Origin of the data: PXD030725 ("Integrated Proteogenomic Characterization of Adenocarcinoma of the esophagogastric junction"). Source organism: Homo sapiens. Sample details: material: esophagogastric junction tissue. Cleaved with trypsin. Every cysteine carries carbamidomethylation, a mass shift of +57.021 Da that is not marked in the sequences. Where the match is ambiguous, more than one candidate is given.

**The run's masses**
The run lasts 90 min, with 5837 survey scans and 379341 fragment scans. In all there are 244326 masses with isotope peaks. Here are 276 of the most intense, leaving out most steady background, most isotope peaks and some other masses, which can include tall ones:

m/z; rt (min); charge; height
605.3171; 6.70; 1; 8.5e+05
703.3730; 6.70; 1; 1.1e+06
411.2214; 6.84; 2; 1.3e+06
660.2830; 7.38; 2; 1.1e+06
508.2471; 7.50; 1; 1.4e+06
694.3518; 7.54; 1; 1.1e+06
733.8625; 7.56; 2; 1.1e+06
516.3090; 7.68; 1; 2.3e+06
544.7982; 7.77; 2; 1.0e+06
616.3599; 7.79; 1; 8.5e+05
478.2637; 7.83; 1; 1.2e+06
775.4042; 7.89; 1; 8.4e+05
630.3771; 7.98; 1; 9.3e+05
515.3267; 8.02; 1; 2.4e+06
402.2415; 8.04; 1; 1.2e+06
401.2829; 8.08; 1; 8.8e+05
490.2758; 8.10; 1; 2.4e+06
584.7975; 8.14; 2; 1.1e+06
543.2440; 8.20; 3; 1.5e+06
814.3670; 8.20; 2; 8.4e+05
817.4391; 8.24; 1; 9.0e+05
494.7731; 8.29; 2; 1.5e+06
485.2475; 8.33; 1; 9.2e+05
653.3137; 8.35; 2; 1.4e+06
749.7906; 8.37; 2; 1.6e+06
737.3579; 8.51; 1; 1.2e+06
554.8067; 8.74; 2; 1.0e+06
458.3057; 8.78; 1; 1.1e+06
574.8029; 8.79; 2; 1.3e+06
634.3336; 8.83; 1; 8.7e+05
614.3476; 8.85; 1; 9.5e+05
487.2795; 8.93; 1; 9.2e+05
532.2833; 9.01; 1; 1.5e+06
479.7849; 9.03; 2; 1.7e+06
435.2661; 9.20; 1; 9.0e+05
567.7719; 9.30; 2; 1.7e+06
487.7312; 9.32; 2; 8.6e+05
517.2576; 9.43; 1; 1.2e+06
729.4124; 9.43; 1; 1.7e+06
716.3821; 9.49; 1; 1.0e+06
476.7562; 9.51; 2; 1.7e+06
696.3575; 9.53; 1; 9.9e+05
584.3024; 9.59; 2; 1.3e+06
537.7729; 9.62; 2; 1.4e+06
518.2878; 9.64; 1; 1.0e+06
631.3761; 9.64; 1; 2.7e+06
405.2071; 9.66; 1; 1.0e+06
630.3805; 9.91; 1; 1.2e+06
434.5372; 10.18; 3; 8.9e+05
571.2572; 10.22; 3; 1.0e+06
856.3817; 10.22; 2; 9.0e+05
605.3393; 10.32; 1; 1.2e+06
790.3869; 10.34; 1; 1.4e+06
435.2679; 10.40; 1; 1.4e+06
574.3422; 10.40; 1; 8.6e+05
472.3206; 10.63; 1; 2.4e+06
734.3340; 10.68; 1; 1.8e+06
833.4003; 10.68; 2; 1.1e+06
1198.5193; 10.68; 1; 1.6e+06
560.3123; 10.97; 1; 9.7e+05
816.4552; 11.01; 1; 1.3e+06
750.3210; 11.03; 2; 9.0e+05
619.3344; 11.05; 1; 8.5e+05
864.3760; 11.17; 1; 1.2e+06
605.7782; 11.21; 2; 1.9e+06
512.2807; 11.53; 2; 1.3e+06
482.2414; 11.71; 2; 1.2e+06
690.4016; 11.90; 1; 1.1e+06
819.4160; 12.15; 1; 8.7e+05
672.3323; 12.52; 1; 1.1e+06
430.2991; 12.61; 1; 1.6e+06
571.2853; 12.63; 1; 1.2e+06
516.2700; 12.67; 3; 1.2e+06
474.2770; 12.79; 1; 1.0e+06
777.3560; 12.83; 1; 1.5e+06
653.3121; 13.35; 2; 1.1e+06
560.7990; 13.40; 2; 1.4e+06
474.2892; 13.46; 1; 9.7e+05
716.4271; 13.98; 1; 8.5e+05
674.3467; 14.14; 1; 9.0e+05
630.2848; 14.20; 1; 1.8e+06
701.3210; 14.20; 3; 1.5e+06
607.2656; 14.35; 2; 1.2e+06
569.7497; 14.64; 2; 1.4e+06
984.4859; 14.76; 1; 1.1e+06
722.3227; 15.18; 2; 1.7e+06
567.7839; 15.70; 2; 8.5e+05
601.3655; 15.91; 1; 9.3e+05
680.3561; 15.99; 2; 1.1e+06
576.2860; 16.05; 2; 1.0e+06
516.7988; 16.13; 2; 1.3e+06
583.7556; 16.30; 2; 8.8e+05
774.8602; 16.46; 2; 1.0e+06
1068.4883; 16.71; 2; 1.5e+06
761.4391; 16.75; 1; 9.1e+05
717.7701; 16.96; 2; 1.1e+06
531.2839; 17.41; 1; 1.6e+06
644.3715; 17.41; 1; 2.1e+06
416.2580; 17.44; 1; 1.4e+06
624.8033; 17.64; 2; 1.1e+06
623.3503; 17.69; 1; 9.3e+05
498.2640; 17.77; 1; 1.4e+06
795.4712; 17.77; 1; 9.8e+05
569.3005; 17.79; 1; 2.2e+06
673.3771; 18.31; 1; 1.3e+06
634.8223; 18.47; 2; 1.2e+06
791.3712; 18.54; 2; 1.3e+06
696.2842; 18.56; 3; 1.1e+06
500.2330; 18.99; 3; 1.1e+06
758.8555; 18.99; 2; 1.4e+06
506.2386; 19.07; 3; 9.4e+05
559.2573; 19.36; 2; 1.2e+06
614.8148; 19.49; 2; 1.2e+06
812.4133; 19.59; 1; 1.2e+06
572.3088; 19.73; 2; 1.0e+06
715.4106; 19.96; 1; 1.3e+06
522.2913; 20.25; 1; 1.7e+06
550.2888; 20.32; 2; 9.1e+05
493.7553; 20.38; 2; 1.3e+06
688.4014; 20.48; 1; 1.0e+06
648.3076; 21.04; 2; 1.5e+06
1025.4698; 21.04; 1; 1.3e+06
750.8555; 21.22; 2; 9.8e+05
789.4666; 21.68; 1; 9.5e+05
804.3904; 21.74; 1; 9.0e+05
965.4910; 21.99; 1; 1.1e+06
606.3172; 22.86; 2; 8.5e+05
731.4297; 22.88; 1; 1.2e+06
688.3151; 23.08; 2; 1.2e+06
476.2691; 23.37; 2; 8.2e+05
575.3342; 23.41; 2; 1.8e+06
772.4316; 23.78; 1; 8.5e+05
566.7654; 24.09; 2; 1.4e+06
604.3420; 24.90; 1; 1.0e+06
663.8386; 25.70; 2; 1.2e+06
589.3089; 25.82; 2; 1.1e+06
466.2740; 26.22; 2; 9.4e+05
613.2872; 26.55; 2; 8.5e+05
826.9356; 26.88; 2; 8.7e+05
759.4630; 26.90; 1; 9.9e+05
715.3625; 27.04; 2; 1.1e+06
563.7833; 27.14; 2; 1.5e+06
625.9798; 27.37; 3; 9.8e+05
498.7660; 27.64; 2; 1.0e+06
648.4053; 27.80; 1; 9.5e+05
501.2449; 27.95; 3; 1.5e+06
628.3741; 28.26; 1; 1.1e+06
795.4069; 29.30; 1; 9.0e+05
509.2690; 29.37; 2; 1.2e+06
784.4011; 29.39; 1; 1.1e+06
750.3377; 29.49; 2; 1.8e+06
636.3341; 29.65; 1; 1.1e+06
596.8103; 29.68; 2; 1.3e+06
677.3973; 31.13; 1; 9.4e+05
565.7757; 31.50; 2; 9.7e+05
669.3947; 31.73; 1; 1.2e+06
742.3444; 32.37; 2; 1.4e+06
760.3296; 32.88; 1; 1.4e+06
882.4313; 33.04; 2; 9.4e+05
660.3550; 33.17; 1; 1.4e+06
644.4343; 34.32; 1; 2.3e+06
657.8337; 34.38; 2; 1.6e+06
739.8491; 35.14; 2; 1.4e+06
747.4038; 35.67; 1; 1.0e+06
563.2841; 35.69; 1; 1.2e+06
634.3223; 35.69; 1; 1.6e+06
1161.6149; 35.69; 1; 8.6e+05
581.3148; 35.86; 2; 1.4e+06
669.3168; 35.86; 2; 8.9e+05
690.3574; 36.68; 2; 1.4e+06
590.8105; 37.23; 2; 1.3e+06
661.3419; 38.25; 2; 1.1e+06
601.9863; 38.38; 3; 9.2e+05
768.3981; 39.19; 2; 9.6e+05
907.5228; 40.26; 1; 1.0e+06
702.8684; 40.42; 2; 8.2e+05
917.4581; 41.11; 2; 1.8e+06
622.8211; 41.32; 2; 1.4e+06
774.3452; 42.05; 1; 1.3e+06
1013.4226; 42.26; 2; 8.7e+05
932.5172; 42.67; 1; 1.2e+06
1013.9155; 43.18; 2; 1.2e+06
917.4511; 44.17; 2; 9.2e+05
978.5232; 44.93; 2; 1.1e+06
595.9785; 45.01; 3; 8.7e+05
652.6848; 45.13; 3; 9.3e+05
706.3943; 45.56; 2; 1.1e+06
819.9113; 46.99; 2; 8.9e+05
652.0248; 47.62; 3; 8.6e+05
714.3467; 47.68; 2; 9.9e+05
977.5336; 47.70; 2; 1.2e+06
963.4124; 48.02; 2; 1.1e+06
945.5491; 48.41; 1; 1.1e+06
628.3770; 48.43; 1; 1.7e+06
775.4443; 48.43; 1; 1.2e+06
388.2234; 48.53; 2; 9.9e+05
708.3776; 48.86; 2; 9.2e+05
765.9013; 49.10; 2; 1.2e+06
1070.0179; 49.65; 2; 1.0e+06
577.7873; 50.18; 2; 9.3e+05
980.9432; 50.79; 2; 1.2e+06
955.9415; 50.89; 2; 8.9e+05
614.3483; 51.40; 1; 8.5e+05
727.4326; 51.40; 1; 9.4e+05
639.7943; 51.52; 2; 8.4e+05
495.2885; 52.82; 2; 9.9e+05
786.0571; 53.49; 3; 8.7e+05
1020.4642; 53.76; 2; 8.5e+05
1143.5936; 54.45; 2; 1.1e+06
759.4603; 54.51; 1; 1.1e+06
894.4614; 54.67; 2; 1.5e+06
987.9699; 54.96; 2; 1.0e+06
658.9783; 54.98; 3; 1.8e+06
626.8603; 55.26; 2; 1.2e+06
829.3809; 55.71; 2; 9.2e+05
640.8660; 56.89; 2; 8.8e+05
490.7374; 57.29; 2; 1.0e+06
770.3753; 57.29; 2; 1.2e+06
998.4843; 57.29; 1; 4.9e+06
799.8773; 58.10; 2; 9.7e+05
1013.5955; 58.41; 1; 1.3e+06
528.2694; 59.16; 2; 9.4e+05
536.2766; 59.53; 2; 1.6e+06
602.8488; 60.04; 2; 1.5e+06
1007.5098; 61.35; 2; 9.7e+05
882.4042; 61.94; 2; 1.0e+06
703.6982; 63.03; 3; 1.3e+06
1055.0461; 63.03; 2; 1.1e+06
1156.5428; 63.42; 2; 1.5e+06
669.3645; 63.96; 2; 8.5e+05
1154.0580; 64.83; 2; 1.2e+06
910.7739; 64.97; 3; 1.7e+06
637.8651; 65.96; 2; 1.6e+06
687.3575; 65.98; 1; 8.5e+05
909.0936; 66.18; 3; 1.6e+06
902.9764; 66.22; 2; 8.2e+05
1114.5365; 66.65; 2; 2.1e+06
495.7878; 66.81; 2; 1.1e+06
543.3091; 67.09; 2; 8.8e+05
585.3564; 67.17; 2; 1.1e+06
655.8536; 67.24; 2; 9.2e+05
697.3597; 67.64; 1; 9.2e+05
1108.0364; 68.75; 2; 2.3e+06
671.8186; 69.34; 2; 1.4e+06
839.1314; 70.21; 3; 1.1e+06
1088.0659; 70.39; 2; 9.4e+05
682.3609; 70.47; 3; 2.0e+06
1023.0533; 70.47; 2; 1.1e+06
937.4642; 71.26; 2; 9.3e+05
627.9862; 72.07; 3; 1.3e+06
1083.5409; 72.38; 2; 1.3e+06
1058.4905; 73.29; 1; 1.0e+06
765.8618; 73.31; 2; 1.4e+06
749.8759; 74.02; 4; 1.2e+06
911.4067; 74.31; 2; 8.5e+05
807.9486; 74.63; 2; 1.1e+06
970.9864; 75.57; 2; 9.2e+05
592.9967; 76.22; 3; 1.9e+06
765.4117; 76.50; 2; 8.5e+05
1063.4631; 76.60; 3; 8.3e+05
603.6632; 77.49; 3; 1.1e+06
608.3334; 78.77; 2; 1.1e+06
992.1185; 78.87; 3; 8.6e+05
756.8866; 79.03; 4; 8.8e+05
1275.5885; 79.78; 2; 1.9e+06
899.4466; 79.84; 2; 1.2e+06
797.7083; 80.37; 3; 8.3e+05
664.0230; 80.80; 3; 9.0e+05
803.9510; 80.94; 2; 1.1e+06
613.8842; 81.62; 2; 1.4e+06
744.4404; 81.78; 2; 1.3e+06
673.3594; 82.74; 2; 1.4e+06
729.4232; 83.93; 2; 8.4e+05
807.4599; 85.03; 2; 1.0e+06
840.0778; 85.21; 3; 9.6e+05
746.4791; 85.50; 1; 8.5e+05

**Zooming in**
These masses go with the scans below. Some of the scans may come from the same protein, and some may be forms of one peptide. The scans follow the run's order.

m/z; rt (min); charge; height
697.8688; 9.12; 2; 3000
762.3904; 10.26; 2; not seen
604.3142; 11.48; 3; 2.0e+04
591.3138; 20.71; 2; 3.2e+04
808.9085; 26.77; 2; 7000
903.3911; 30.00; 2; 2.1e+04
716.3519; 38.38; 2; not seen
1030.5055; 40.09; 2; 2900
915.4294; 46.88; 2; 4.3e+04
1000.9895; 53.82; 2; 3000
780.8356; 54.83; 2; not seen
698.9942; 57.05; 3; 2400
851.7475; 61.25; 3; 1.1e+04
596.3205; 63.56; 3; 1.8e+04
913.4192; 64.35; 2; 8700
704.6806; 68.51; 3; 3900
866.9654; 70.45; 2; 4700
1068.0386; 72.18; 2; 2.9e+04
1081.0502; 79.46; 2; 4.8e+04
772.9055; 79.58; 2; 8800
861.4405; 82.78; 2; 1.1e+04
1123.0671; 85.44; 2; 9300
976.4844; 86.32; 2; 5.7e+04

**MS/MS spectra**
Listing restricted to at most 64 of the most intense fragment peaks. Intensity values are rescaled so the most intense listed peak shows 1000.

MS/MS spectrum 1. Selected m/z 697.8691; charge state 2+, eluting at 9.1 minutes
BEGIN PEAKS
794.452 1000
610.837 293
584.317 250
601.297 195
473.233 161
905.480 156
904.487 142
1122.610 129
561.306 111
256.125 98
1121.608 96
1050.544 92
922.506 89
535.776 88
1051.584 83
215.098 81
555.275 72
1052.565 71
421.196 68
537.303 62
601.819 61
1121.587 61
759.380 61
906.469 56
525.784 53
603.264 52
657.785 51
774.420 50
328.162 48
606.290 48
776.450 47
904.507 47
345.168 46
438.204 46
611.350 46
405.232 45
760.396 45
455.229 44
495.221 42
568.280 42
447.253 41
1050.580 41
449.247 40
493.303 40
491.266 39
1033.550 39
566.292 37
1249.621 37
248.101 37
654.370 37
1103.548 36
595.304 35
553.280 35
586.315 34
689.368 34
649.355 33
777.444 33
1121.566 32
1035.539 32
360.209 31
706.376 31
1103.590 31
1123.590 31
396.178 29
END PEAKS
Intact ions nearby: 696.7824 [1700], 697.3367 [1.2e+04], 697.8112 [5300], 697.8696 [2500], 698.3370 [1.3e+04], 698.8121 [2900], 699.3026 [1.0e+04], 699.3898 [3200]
Explained peaks: {"y4": 447.25, "y5 +H": 584.32, "y7 +PL": 794.45, "y8 +Q": 922.51, "y9 +Q": 1050.58, "y9^2": 525.78, "y10 +A": 1121.61, "y10^2": 561.31, "y11^2 +V": 610.84, "b5": 473.23, "b6 +Q": 601.30, "y7-H2O": 776.45, "y8-H2O": 904.51, "y8-NH3": 905.48, "y9-NH3": 1033.55, "y10-H2O": 1103.59, "b3-H2O": 256.13, "b5-H2O": 455.23, "b11-NH3": 1103.55, "precursor-NH3^2": 689.37, "int. AQQ": 328.16, "int. PLHT": 449.25, "y10+i": 1122.61}
Top hit: SSVAQQPLHTAQK
Assignment confidence: confident, 99%

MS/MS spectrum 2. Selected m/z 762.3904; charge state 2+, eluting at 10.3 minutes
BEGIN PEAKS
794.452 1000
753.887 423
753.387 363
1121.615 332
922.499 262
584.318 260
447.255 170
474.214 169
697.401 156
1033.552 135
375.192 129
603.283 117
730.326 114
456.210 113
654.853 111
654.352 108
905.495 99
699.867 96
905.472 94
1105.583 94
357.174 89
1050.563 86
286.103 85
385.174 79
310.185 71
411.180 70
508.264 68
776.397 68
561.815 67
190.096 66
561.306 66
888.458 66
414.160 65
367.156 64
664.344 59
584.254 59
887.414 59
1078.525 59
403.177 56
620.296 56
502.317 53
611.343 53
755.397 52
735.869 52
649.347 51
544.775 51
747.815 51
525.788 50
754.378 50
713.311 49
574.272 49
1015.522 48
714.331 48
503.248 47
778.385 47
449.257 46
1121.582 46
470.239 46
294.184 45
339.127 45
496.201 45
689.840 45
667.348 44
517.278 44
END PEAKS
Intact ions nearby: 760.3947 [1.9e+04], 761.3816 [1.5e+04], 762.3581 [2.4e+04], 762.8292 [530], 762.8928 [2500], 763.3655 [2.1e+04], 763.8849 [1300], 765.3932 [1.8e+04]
Relative to scan 1, this peptide measures about 129.04 Da heavier. Shared peaks include that scan's y4, y5, y7, y8, y9, y9^2, y10 and y10^2. Moved by the same mass: that scan's b6 to 730.33 (b7 here).
Explained peaks: {"y4": 447.26, "y5 +H": 584.32, "y6 +L": 697.40, "y7 +P": 794.45, "y8 +Q": 922.50, "y9 +Q": 1050.56, "y9^2": 525.79, "y10 +A": 1121.62, "y10^2": 561.31, "y12^2 +SV": 654.35, "b4": 403.18, "b5 +A": 474.21, "b7 +QQ": 730.33, "y8-NH3": 905.50, "y9-NH3": 1033.55, "y9-NH3^2": 517.28, "b3-H2O": 286.10, "b4-H2O": 385.17, "b5-H2O": 456.21, "b7-NH3": 713.31, "precursor-H2O^2": 753.39, "precursor-NH3^2": 753.89, "y12^2+i": 654.85}
Top hit: ESSVAQQPLHTAQK
Assignment confidence: confident, 99%

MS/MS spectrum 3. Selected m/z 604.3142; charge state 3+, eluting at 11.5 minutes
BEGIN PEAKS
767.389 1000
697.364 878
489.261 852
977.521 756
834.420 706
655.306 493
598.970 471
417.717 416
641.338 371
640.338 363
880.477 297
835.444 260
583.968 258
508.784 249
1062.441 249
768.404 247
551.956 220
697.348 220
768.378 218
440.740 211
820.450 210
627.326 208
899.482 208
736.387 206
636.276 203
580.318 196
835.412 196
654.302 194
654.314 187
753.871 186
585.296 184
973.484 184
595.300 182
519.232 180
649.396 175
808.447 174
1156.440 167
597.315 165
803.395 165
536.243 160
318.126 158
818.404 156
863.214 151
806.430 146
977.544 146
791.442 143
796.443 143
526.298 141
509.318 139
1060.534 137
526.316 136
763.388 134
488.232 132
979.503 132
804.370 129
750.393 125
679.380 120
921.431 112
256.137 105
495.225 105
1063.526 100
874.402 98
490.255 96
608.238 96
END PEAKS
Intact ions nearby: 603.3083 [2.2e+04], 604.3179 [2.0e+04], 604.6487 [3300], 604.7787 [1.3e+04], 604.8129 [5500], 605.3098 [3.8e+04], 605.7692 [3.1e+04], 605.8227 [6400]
Explained peaks: {"y5": 654.30, "y6 +L": 767.39, "y7 +I": 880.48, "y7^2": 440.74, "y8 +P": 977.52, "y8^2": 489.26, "b6": 640.34, "b7 +G": 697.36, "b8 +H": 834.42, "b8^2": 417.72, "b14^2": 750.39, "a8": 806.43}
Top hit: SRPLAN(deam)GHPILNNNHR
Assignment confidence: fairly confident, 90%

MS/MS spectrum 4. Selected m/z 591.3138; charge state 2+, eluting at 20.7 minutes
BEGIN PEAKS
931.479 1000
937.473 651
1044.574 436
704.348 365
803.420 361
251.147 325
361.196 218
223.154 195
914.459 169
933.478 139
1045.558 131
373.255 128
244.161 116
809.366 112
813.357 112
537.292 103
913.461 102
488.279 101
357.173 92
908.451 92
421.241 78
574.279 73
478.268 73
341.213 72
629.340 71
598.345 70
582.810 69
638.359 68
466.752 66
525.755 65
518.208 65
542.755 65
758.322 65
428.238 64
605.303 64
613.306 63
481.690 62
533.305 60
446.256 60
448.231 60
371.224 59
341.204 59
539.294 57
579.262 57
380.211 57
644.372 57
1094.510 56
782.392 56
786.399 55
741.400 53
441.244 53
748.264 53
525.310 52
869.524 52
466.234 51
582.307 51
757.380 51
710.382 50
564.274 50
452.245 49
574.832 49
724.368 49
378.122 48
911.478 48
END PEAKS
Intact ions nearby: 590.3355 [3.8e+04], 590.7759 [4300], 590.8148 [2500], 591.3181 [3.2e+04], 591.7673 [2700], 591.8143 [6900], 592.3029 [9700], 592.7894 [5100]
Explained peaks: {"y3 +VVR": 373.26, "y4 +D": 488.28, "y6 +SE": 704.35, "y7 +V": 803.42, "y8 +Q": 931.48, "y8^2": 466.23, "y9 +L": 1044.57, "b2 +HL": 251.15, "b4 +QV": 478.27, "b7 +SED": 809.37, "b8 +V": 908.45, "y7-NH3": 786.40, "y8-H2O": 913.46, "y8-NH3": 914.46, "b3-H2O": 361.20, "a2": 223.15, "precursor-H2O^2": 582.31, "precursor-NH3^2": 582.81, "int. LQV": 341.21}
Top hit: HLQVSEDVVR
Assignment confidence: confident, 99%

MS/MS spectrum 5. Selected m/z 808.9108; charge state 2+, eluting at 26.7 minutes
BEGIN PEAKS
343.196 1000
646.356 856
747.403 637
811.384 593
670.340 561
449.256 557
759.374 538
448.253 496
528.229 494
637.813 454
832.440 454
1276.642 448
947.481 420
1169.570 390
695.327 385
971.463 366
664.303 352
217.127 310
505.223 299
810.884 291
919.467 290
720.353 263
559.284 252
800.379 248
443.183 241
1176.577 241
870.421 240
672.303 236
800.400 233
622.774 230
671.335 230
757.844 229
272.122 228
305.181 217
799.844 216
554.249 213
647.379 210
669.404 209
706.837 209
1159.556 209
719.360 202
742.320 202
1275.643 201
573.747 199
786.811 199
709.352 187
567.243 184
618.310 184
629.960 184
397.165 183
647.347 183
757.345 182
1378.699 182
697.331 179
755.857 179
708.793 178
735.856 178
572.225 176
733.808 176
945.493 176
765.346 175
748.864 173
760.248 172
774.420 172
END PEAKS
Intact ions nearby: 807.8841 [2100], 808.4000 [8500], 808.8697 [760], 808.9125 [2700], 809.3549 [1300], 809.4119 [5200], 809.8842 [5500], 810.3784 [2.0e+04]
Explained peaks: {"y4": 448.25, "y6 +PT": 646.36, "y7 +T": 747.40, "y9 +EA": 947.48, "y12^2 +PTE": 637.81, "y13^2 +D": 695.33, "y14^2 +K": 759.37, "b3 +VKD": 343.20, "b6 +PTE": 670.34, "b8 +EA": 870.42, "b9 +T": 971.46, "b11 +PT": 1169.57, "b14^2 +PFG": 735.86, "y11-H2O": 1159.56, "precursor-NH3^2": 800.40, "int. PTEEA": 528.23}
Top hit: VKDPTEEATPTPFGK
Assignment confidence: confident, 99%

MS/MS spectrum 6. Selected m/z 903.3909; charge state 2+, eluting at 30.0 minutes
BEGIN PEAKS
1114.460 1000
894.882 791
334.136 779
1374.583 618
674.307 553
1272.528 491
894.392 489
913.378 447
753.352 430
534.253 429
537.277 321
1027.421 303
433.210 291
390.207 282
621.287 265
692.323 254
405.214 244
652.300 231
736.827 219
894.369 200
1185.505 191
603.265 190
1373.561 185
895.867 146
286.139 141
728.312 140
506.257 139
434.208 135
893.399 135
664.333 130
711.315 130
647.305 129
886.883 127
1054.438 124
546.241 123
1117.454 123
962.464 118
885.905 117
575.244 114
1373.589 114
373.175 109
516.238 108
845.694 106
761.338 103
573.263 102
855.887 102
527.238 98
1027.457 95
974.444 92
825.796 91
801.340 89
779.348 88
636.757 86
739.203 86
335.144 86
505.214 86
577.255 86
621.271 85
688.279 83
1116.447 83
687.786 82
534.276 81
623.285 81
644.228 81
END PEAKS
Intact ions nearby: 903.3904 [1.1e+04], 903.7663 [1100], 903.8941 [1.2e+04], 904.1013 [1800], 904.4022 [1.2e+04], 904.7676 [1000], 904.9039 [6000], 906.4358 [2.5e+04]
Explained peaks: {"y3 +QSR": 390.21, "y4 +F": 537.28, "y5 +D": 652.30, "y6 +T": 753.35, "y7 +C": 913.38, "y8 +N": 1027.42, "y9 +S": 1114.46, "y10 +A": 1185.51, "y11 +S": 1272.53, "y11^2": 636.76, "y12 +T": 1373.56, "y13^2 +V": 736.83, "y14^2 +E": 801.34, "b3 +FGE": 334.14, "b4 +V": 433.21, "b5 +T": 534.25, "b6 +S": 621.29, "b7 +A": 692.32, "b8 +S": 779.35, "b9 +N": 893.40, "y8-H2O^2": 505.21, "y13-NH3^2": 728.31, "b5-H2O": 516.24, "b7-H2O": 674.31, "b8-H2O": 761.34, "a4": 405.21, "a5": 506.26, "precursor-H2O^2": 894.39, "precursor-NH3^2": 894.88, "int. GEV": 286.14}
Top hit: FGEVTSASNCTDFQSR
Assignment confidence: confident, 99%

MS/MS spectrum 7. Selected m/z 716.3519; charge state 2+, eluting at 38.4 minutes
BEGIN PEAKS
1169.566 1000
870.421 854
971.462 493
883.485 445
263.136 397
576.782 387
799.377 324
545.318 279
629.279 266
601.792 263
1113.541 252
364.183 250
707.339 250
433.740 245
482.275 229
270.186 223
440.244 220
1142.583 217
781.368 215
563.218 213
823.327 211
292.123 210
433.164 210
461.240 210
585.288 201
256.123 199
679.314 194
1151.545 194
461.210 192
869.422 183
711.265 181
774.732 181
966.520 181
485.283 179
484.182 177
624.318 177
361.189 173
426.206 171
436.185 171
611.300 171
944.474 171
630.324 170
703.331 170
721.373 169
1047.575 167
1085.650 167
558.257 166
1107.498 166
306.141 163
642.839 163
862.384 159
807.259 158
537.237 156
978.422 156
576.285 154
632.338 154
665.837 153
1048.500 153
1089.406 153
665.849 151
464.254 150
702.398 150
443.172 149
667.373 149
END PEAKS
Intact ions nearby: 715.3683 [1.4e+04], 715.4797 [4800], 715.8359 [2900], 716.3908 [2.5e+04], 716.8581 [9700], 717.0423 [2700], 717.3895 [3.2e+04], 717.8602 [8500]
Relative to scan 5, this peptide measures about 185.12 Da lighter. Shared peaks include that scan's b8, b9 and b11. Moved by the same mass: that scan's y4 to 263.14 (y2 here), y6 to 461.24 (y4 here).
Explained peaks: {"y2 +PF": 263.14, "y3 +T": 364.18, "y4 +P": 461.24, "b4": 440.24, "b7 +TEE": 799.38, "b8 +A": 870.42, "b9 +T": 971.46, "b11 +PT": 1169.57, "b11^2": 585.29, "b7-H2O": 781.37, "b11-H2O": 1151.55, "b11-H2O^2": 576.29, "b11-NH3^2": 576.78, "precursor-H2O^2": 707.34, "int. DPTE": 443.17}
Top hit: VKDPTEEATPTPF
Assignment confidence: confident, 99%

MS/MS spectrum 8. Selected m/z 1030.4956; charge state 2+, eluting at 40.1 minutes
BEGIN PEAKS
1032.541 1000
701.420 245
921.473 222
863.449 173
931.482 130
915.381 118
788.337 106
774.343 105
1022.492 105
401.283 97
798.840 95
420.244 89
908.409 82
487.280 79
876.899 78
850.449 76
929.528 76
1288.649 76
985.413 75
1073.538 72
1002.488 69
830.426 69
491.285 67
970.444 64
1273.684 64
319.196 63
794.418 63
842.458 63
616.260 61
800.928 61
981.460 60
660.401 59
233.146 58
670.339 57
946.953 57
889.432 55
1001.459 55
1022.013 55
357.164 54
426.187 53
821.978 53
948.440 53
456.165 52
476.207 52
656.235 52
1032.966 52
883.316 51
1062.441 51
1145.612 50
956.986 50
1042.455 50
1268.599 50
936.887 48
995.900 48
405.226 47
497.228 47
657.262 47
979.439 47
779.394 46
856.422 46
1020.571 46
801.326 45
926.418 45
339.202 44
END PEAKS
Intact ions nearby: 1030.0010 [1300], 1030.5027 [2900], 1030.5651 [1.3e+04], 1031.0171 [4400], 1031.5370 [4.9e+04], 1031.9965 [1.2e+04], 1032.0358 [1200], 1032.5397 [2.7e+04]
Explained peaks: {"y3 +TAK": 319.20, "y4 +T": 420.24, "y5 +A": 491.29, "y7 +PI": 701.42, "y9 +EV": 929.53, "y11 +N(deam)T": 1145.61, "y12 +Q": 1273.68, "y17^2": 921.47, "b8": 915.38, "b6-H2O": 656.24}
Top hit: AM(ox)DPQDLQN(deam)TEVPIATTAK
Assignment confidence: leaning, 65%
Next best: AM(ox)DPQDLQNTEVPIATTAK selected as M+1 - doubtful, 15%; none of these - doubtful, 20%
The 1 Da shift has two readings: isotope or deamidation.

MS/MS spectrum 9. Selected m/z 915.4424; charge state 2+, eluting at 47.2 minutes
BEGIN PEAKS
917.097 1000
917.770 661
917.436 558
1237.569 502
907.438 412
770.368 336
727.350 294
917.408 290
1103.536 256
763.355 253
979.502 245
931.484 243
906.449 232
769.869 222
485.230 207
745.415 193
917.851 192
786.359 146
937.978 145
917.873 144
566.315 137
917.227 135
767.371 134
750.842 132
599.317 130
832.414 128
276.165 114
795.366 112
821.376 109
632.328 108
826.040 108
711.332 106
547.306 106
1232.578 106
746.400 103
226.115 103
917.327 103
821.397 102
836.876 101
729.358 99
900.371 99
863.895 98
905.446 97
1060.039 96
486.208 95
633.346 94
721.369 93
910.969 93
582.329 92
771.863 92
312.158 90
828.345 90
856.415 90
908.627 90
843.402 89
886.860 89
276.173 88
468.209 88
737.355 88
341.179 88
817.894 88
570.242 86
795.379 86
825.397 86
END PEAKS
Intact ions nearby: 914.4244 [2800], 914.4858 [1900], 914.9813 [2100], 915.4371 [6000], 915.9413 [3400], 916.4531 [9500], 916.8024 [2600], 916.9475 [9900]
Explained peaks: {"y2 +TR": 276.17, "y5 +LNE": 632.33, "y6 +I": 745.42, "y8 +GE": 931.48, "y10 +N(deam)G": 1103.54, "y11 +E": 1232.58, "b4": 485.23, "b6 +LE": 727.35, "y14-NH3^2": 786.36, "b4-NH3": 468.21, "precursor-H2O^2": 906.45}
Top hit: QINELEN(deam)GGEILNETR
Assignment confidence: tentative, 60%
Next best: none of these - tentative, 40%

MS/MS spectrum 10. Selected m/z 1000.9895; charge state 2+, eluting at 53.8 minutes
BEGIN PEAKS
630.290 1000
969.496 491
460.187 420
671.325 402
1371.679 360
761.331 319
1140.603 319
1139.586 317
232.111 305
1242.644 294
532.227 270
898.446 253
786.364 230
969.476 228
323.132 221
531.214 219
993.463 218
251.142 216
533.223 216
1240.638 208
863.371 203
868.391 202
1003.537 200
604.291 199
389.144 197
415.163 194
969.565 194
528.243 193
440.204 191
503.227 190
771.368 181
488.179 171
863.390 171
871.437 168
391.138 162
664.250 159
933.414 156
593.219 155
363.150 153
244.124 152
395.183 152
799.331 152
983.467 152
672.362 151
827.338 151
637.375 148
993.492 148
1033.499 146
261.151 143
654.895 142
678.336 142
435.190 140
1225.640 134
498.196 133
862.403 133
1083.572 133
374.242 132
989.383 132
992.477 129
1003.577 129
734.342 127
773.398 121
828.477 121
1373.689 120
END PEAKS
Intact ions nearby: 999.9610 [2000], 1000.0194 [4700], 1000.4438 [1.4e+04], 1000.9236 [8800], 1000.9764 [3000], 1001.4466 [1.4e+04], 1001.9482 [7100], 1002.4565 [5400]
Explained peaks: {"y2 +NK": 261.15, "y3 +I": 374.24, "y5 +CH": 671.33, "y7 +LN": 898.45, "y8 +A": 969.50, "y10 +GL": 1139.59, "y11 +T": 1240.64, "y12 +M": 1371.68, "y16^2": 871.44, "b3 +CVE": 389.14, "b4 +A": 460.19, "b5 +A": 531.21, "b6 +V": 630.29, "b7 +M": 761.33, "y2-NH3": 244.12, "b16-NH3^2": 862.40, "a2": 232.11, "a5": 503.23, "precursor-NH3^2": 992.48}
Top hit: CVEAAVMTGLALNCHINK
Assignment confidence: confident, 99%

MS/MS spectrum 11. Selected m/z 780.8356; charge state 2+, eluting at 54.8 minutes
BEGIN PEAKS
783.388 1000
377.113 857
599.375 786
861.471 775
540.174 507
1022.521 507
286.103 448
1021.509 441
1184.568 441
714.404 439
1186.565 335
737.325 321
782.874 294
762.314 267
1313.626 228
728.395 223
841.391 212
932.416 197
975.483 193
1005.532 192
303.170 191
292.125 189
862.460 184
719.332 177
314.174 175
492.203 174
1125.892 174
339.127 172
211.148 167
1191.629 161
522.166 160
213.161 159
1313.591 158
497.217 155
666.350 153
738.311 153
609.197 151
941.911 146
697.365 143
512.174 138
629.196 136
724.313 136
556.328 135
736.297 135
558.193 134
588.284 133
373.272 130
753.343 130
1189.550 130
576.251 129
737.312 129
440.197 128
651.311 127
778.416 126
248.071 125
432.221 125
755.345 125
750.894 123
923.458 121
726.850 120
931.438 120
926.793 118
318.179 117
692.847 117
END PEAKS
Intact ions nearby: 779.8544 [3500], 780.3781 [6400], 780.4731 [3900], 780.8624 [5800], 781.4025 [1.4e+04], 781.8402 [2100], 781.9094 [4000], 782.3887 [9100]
Explained peaks: {"y5": 599.38, "y6 +D": 714.40, "y7 +F": 861.47, "y8 +C": 1021.51, "y9 +Y": 1184.57, "y10 +E": 1313.59, "y11^2 +C": 737.33, "b2 +SC": 248.07, "b3 +E": 377.11, "b4 +Y": 540.17, "b4-H2O": 522.17, "y8+i": 1022.52}
Top hit: SCEYCFDEPLLK
Assignment confidence: confident, 99%

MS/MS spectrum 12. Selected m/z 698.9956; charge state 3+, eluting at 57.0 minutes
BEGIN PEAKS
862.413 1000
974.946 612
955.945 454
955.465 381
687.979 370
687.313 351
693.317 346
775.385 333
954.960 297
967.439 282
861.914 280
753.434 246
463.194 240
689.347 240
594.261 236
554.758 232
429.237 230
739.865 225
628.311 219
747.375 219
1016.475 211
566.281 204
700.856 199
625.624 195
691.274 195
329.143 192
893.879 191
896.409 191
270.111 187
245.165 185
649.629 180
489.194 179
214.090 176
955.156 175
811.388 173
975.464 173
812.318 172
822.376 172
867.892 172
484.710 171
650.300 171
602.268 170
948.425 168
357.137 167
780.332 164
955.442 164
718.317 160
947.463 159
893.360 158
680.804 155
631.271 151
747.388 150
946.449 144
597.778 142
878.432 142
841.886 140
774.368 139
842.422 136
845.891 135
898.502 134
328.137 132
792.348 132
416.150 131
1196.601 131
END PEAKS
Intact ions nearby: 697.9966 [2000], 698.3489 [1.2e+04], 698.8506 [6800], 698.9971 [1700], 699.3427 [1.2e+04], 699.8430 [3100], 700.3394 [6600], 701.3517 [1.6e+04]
Explained peaks: {"y6": 774.37, "y8 +NQ": 1016.48, "y12^2": 747.38, "y14^2 +DN": 861.91, "y15^2 +W": 954.96, "b13^2": 841.89, "b15^2 +HE": 974.95, "y15-NH3^2": 946.45, "b7-H2O": 948.43, "b12-H2O^2": 775.39, "precursor-NH3^3": 693.32, "y15^2+i": 955.47}
Top hit: WWDNLNHLNQFVDHEK
Assignment confidence: fairly confident, 90%

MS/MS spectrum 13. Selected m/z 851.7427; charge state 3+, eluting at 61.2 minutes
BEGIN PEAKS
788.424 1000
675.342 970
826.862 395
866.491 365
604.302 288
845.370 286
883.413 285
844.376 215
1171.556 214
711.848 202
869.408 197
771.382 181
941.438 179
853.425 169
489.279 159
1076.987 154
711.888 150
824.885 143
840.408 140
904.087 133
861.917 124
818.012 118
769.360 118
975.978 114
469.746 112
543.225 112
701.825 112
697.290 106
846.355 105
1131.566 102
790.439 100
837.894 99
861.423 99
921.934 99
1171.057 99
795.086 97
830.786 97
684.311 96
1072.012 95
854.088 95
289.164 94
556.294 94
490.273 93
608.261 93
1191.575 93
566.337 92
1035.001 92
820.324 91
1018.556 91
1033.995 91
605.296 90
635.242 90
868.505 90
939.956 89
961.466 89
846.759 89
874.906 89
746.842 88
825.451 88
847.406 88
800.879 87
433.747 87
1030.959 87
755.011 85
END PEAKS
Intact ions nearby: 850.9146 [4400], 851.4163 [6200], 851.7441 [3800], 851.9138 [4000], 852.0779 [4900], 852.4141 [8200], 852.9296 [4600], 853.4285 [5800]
Explained peaks: {"y2 +NR": 289.16, "y4 +IS": 489.28, "y5 +D": 604.30, "y6 +A": 675.34, "y7 +I": 788.42, "y10 +DDI": 1131.57, "y16^2": 844.38, "y22^2": 1171.06, "b8": 866.49, "b8^2": 433.75, "b14^2": 711.85, "b15^2 +D": 769.36, "b16^2 +D": 826.86, "b17^2 +I": 883.41, "b18^2 +I": 939.96, "b17-NH3^2": 874.91, "y22^2+i": 1171.56}
Top hit: VLGEKPELPDGGDDDDIIADISNR
Assignment confidence: fairly confident, 90%

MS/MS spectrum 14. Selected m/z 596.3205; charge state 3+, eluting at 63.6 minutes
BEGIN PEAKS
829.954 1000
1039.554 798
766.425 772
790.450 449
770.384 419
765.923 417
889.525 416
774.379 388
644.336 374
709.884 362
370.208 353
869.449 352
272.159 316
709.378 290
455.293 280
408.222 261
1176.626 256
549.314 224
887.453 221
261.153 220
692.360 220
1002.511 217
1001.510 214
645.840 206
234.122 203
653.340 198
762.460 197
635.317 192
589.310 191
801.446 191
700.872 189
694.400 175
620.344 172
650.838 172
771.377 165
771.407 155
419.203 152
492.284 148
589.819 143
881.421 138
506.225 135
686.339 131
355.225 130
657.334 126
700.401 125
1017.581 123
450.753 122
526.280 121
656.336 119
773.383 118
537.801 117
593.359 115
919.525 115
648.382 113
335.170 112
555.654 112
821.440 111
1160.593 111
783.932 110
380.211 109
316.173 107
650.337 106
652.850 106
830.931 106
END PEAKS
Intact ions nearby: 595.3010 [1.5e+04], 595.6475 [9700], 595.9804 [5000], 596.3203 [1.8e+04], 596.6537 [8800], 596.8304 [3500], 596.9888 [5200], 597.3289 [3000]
Explained peaks: {"y2 +NK": 261.15, "y3 +F": 408.22, "y5 +FT": 656.34, "y6 +N": 770.38, "y7 +V": 869.45, "y9 +GL": 1039.55, "y10 +H": 1176.63, "y11^2 +Q": 652.85, "y12^2 +L": 709.38, "y13^2 +L": 765.92, "y14^2 +A": 801.45, "y15^2 +G": 829.95, "b5": 370.21, "b11": 1017.58, "y11-NH3^2": 644.34, "y12-NH3^2": 700.87, "y15-NH3^2": 821.44, "b10-H2O^2": 450.75, "y12^2+i": 709.88}
Top hit: GAGALLQHGLVNFTFNK
Assignment confidence: confident, 99%

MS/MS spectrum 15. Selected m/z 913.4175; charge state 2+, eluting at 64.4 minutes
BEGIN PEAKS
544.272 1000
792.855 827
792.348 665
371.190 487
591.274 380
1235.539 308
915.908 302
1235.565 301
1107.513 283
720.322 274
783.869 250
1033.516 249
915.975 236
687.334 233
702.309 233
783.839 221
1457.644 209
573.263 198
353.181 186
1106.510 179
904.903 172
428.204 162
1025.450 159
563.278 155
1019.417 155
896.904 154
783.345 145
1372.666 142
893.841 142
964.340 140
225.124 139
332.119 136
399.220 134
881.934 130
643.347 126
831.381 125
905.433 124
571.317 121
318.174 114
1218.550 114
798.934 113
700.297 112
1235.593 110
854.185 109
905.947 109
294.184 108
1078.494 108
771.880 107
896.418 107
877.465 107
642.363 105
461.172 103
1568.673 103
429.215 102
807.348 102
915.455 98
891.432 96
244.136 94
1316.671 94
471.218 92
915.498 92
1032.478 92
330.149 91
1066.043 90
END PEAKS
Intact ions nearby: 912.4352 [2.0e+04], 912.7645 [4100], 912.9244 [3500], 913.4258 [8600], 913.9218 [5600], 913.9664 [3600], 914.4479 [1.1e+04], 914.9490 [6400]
Explained peaks: {"y2 +FK": 294.18, "y4 +SY": 544.27, "y5 +V": 643.35, "y7 +DF": 905.43, "y9 +SN": 1106.51, "y10 +E": 1235.57, "y13^2 +QGY": 792.35, "b3 +ELQ": 371.19, "b5 +GY": 591.27, "b6 +E": 720.32, "b7 +S": 807.35, "y10-NH3": 1218.55, "y13-H2O^2": 783.35, "y13-NH3^2": 783.84, "b2-H2O": 225.12, "b3-H2O": 353.18, "b5-H2O": 573.26, "b6-H2O": 702.31, "a5": 563.28, "precursor-NH3^2": 904.90, "y13^2+i": 792.86}
Top hit: ELQGYESNDFVSYFK
Assignment confidence: confident, 99%

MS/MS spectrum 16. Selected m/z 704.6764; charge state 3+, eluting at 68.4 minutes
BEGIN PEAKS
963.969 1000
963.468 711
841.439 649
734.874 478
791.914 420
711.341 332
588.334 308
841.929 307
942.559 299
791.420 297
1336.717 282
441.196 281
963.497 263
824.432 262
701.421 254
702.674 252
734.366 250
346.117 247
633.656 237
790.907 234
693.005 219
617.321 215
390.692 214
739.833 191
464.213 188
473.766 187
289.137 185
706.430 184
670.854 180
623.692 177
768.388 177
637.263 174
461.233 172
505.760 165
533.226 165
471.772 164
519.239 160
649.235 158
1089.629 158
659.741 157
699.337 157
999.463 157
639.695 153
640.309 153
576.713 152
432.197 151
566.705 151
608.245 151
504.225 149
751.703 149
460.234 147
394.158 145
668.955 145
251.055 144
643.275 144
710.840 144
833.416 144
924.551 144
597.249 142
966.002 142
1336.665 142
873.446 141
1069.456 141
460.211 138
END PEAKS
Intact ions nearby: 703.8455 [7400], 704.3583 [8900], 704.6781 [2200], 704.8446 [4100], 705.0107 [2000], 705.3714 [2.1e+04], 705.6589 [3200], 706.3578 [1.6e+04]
Explained peaks: {"y4": 460.23, "y5 +K": 588.33, "y6 +L": 701.42, "y8 +QI": 942.56, "y9 +F": 1089.63, "y11 +CS": 1336.72, "y12^2 +M": 734.37, "y13^2 +L": 790.91, "y14^2 +T": 841.44, "y16^2 +DE": 963.47, "y8-H2O": 924.55, "y16^2+i": 963.97}
Top hit: SVDETLMCSFQILKPSEK
Assignment confidence: confident, 99%

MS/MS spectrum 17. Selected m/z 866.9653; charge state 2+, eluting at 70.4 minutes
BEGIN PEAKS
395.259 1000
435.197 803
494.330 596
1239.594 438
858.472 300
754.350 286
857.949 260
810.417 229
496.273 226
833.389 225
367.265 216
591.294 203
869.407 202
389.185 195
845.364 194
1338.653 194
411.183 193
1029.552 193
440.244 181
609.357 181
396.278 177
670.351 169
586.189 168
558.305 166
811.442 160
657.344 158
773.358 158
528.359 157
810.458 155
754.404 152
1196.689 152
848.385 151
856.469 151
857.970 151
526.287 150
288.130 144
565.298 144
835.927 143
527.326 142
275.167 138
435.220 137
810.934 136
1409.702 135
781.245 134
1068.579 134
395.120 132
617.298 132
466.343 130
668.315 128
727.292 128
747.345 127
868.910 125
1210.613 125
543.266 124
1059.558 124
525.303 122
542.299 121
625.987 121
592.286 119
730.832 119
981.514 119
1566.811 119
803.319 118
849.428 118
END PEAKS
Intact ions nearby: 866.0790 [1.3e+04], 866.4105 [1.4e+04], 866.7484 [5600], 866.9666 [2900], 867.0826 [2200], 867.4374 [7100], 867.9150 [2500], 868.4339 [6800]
Explained peaks: {"y3 +AGK": 275.17, "y4 +C": 435.20, "y6 +GV": 591.29, "y7 +Y": 754.35, "y12": 1239.59, "y13 +V": 1338.65, "y14 +A": 1409.70, "y16^2 +PI": 810.42, "b4": 395.26, "b5 +V": 494.33, "b6 +N(deam)": 609.36, "a4": 367.27, "precursor-H2O^2": 857.97, "int. PIAVN(deam)": 496.27, "precursor-H2O^2+i": 858.47}
Top hit: LPIAVN(deam)GSLIYGVCAGK
Assignment confidence: fairly confident, 95%

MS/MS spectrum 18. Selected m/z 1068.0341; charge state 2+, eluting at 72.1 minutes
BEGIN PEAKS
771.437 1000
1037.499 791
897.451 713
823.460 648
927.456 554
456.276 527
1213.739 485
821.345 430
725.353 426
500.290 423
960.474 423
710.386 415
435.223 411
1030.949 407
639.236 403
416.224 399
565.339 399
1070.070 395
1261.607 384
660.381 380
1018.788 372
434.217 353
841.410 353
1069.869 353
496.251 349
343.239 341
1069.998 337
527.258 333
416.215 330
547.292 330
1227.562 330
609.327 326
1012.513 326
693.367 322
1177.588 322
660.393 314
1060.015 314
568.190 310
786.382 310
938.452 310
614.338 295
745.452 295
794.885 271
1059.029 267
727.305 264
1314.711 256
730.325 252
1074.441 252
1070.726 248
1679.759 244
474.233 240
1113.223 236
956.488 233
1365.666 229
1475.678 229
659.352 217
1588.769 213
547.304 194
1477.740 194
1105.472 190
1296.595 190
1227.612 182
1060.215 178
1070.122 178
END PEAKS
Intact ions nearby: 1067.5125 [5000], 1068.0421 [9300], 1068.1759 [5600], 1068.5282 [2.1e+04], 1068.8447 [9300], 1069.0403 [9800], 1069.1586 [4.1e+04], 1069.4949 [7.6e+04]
Explained peaks: {"y4": 434.22, "y5 +L": 547.30, "y6 +L": 660.39, "y7 +Y": 823.46, "y11": 1227.56, "y13 +LH": 1477.74, "b5": 456.28, "b8 +MAL": 771.44, "b14": 1475.68, "b15 +L": 1588.77, "b15^2": 794.89, "y4-H2O": 416.22, "precursor-H2O^2": 1059.03}
Top hit: AGTLIMALHDSSDYLLESAK
Assignment confidence: fairly confident, 90%

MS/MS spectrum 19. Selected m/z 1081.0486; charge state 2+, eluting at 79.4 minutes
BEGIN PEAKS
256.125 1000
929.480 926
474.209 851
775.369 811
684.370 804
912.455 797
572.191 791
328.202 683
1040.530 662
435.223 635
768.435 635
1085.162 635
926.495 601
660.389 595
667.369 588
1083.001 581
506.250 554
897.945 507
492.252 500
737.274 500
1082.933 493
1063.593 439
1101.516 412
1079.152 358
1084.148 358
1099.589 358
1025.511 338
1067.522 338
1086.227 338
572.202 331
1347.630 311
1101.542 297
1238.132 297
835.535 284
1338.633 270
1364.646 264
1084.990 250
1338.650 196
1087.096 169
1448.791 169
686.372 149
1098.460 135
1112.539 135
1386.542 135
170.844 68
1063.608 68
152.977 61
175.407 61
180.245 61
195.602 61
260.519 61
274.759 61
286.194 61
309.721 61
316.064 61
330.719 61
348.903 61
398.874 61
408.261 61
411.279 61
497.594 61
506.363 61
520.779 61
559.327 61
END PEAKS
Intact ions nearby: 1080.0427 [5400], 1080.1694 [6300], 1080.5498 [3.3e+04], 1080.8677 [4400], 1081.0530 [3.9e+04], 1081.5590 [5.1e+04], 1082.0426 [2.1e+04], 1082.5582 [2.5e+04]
Explained peaks: {"y6": 660.39, "y9 +SDY": 1025.51, "y10 +S": 1112.54, "b3 +(+26)-AGT": 256.13, "b7": 684.37, "b13": 1338.63}
Top hit: (+26)-AGTLIMALHDSSDYLLESAK
Assignment confidence: doubtful, 25%
Next best: none of these - leaning, 75%

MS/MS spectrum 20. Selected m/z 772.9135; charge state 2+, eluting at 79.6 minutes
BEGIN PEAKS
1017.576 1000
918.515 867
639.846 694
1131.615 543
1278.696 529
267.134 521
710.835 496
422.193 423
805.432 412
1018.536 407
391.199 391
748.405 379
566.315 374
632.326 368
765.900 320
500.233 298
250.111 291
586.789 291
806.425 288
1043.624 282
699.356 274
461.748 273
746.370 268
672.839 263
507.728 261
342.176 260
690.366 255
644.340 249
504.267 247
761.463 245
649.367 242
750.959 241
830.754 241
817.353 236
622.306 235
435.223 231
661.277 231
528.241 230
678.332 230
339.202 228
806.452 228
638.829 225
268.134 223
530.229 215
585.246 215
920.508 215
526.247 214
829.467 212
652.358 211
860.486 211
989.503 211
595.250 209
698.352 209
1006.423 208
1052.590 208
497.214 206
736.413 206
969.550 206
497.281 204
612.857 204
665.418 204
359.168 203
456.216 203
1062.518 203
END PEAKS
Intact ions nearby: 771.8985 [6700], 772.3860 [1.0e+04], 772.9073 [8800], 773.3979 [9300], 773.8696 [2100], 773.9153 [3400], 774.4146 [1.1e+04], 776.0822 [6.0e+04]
Explained peaks: {"y2 +TF": 267.13, "y4 +NF": 528.24, "y9": 1062.52, "b8": 748.41, "b9 +G": 805.43, "b10 +L": 918.52, "b11 +V": 1017.58, "b12 +N": 1131.62, "b12^2": 566.32, "b13 +F": 1278.70, "b13^2": 639.85, "b14^2 +T": 690.37}
Top hit: GAGALLQHGLVNFTF
Assignment confidence: confident, 98%

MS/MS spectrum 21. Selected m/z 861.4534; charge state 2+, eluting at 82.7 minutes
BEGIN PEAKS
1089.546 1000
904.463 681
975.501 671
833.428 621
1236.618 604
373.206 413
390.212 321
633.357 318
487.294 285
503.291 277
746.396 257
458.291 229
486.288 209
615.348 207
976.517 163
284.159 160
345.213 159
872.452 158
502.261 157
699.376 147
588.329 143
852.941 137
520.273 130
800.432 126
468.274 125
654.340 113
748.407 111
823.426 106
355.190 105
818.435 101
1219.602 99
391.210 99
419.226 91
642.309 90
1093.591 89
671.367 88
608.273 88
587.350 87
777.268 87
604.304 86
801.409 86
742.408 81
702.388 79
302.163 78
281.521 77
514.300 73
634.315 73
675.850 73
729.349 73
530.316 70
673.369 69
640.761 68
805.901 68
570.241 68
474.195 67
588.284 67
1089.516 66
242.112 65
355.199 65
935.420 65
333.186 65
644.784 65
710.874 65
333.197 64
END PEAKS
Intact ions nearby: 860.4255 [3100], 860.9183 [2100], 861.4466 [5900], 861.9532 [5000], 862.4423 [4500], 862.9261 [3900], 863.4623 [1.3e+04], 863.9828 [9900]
Explained peaks: {"y2 +WK": 333.20, "y3 +G": 390.21, "y4 +L": 503.29, "y6 +GW": 746.40, "y7 +S": 833.43, "y8 +A": 904.46, "y9 +A": 975.50, "y10 +N": 1089.55, "y11 +F": 1236.62, "y13^2 +AL": 710.87, "b4": 373.21, "b5 +L": 486.29, "b6 +F": 633.36, "b8 +NA": 818.44, "b10 +AS": 976.52, "b12 +GW": 1219.60, "b3-H2O": 284.16, "b4-H2O": 355.20, "b5-H2O": 468.27, "b6-H2O": 615.35, "b8-H2O": 800.43, "b8-NH3": 801.41, "b9-NH3": 872.45, "a4": 345.21, "precursor-NH3^2": 852.94, "int. SALF": 419.23}
Top hit: LTSALFNAASGWLGWK
Assignment confidence: confident, 99%

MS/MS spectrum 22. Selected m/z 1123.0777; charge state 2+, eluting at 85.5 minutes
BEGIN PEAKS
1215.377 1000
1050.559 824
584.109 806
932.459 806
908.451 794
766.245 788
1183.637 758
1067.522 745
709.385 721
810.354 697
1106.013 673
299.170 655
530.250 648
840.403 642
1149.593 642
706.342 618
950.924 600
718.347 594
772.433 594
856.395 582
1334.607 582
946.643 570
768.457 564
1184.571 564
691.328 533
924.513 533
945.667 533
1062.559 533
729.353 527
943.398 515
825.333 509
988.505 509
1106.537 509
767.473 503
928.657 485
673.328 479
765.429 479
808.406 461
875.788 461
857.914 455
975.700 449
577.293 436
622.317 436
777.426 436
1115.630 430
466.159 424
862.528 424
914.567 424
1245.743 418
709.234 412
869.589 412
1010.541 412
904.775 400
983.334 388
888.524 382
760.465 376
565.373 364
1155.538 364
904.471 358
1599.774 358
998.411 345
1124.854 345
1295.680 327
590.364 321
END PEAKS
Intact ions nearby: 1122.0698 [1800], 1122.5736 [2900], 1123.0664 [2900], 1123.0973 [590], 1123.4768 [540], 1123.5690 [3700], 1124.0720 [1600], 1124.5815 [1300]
Explained peaks: {"y8": 1010.54}
Top hit: YSRFSPSPLSIKQFLDFGR
Assignment confidence: doubtful, 20%
Next best: YTAQLLSGLDYLHSNSVVHK - doubtful, 15%; LLMSGGGGYLLSGFTVAMDNLK selected as M+1 - doubtful, 5%; none of these - tentative, 60%
More than one peptide fits the precursor and some of the fragments.

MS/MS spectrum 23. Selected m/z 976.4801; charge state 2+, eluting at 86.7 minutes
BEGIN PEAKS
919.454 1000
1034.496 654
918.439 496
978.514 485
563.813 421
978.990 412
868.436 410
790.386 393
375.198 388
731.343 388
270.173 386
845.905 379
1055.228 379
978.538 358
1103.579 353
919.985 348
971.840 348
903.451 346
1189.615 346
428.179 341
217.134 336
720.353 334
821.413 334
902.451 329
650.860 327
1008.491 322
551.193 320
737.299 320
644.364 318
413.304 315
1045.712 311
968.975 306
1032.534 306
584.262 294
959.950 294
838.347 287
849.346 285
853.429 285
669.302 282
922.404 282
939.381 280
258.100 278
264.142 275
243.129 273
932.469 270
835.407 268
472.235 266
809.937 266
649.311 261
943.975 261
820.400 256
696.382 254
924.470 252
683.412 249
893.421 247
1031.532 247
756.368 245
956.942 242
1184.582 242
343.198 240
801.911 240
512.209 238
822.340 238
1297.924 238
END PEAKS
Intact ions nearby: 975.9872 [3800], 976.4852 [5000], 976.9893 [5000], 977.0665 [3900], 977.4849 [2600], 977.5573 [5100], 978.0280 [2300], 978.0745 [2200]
Explained peaks: {"y7": 918.44, "y8 +L": 1031.53, "b9": 1034.50, "y8+i": 1032.53}
Top hit: ISEEEYVALGSFFFWK
Assignment confidence: tentative, 60%
Next best: none of these - tentative, 40%

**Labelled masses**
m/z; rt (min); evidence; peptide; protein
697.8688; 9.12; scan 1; SSVAQQPLHTAQK; GATB
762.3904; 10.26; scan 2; ESSVAQQPLHTAQK; GATB
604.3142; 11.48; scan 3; SRPLAN(deam)GHPILNNNHR; CERS2
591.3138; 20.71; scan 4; HLQVSEDVVR; RAB3GAP2
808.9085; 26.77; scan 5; VKDPTEEATPTPFGK; RAB3GAP2
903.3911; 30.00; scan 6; FGEVTSASNCTDFQSR; SARS2
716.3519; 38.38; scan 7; VKDPTEEATPTPF; RAB3GAP2
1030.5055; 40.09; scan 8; AM(ox)DPQDLQN(deam)TEVPIATTAK (uncertain); RAB3GAP2, if the peptide is right
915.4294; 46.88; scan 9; QINELEN(deam)GGEILNETR (uncertain); GATB, if the peptide is right
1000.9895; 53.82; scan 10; CVEAAVMTGLALNCHINK; GATB
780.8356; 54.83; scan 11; SCEYCFDEPLLK; CHEK2
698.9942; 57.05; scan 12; WWDNLNHLNQFVDHEK; IDI1
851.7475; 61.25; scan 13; VLGEKPELPDGGDDDDIIADISNR; SCIN
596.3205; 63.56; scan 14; GAGALLQHGLVNFTFNK; SARS2
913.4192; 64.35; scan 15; ELQGYESNDFVSYFK; SCIN
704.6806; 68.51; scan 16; SVDETLMCSFQILKPSEK; PPP1CB
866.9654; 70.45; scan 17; LPIAVN(deam)GSLIYGVCAGK; GATB
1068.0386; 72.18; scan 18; AGTLIMALHDSSDYLLESAK; CERS2
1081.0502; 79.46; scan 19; (+26)-AGTLIMALHDSSDYLLESAK (only a guess); CERS2, if the peptide is right
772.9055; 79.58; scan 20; GAGALLQHGLVNFTF; SARS2
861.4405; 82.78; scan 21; LTSALFNAASGWLGWK; RAB3GAP2
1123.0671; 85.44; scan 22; YSRFSPSPLSIKQFLDFGR (only a guess); -
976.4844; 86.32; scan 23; ISEEEYVALGSFFFWK (uncertain); RAB3GAP2, if the peptide is right

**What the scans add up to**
- Scans 1, 2, 10 and 17: 4 peptides of Glutamyl-tRNA(Gln) amidotransferase subunit B, mitochondrial (GATB, O75879). These scans cover residues 42-55, 115-132 and 157-173 of its 557 residues. Scan 9 may belong here too.
- Scans 3 and 18: 2 peptides of Ceramide synthase 2 (CERS2, Q96G23). These scans cover residues 231-250 and 362-377 of its 380 residues. Scan 19 may belong here too.
- Scans 4, 5, 7 and 21: 4 peptides of Rab3 GTPase-activating protein non-catalytic subunit (RAB3GAP2, Q9H2M9). These scans cover residues 338-353, 1234-1248 and 1262-1271 of its 1393 residues. Scans 8 and 23 may belong here too.
- Scans 6, 14 and 20: 3 peptides of Serine--tRNA ligase, mitochondrial (SARS2, Q9NP81). These scans cover residues 233-249 and 416-431 of its 518 residues.
- Scans 13 and 15: 2 peptides of Scinderin (SCIN, Q9Y6U3). These scans cover residues 98-112 and 223-246 of its 715 residues.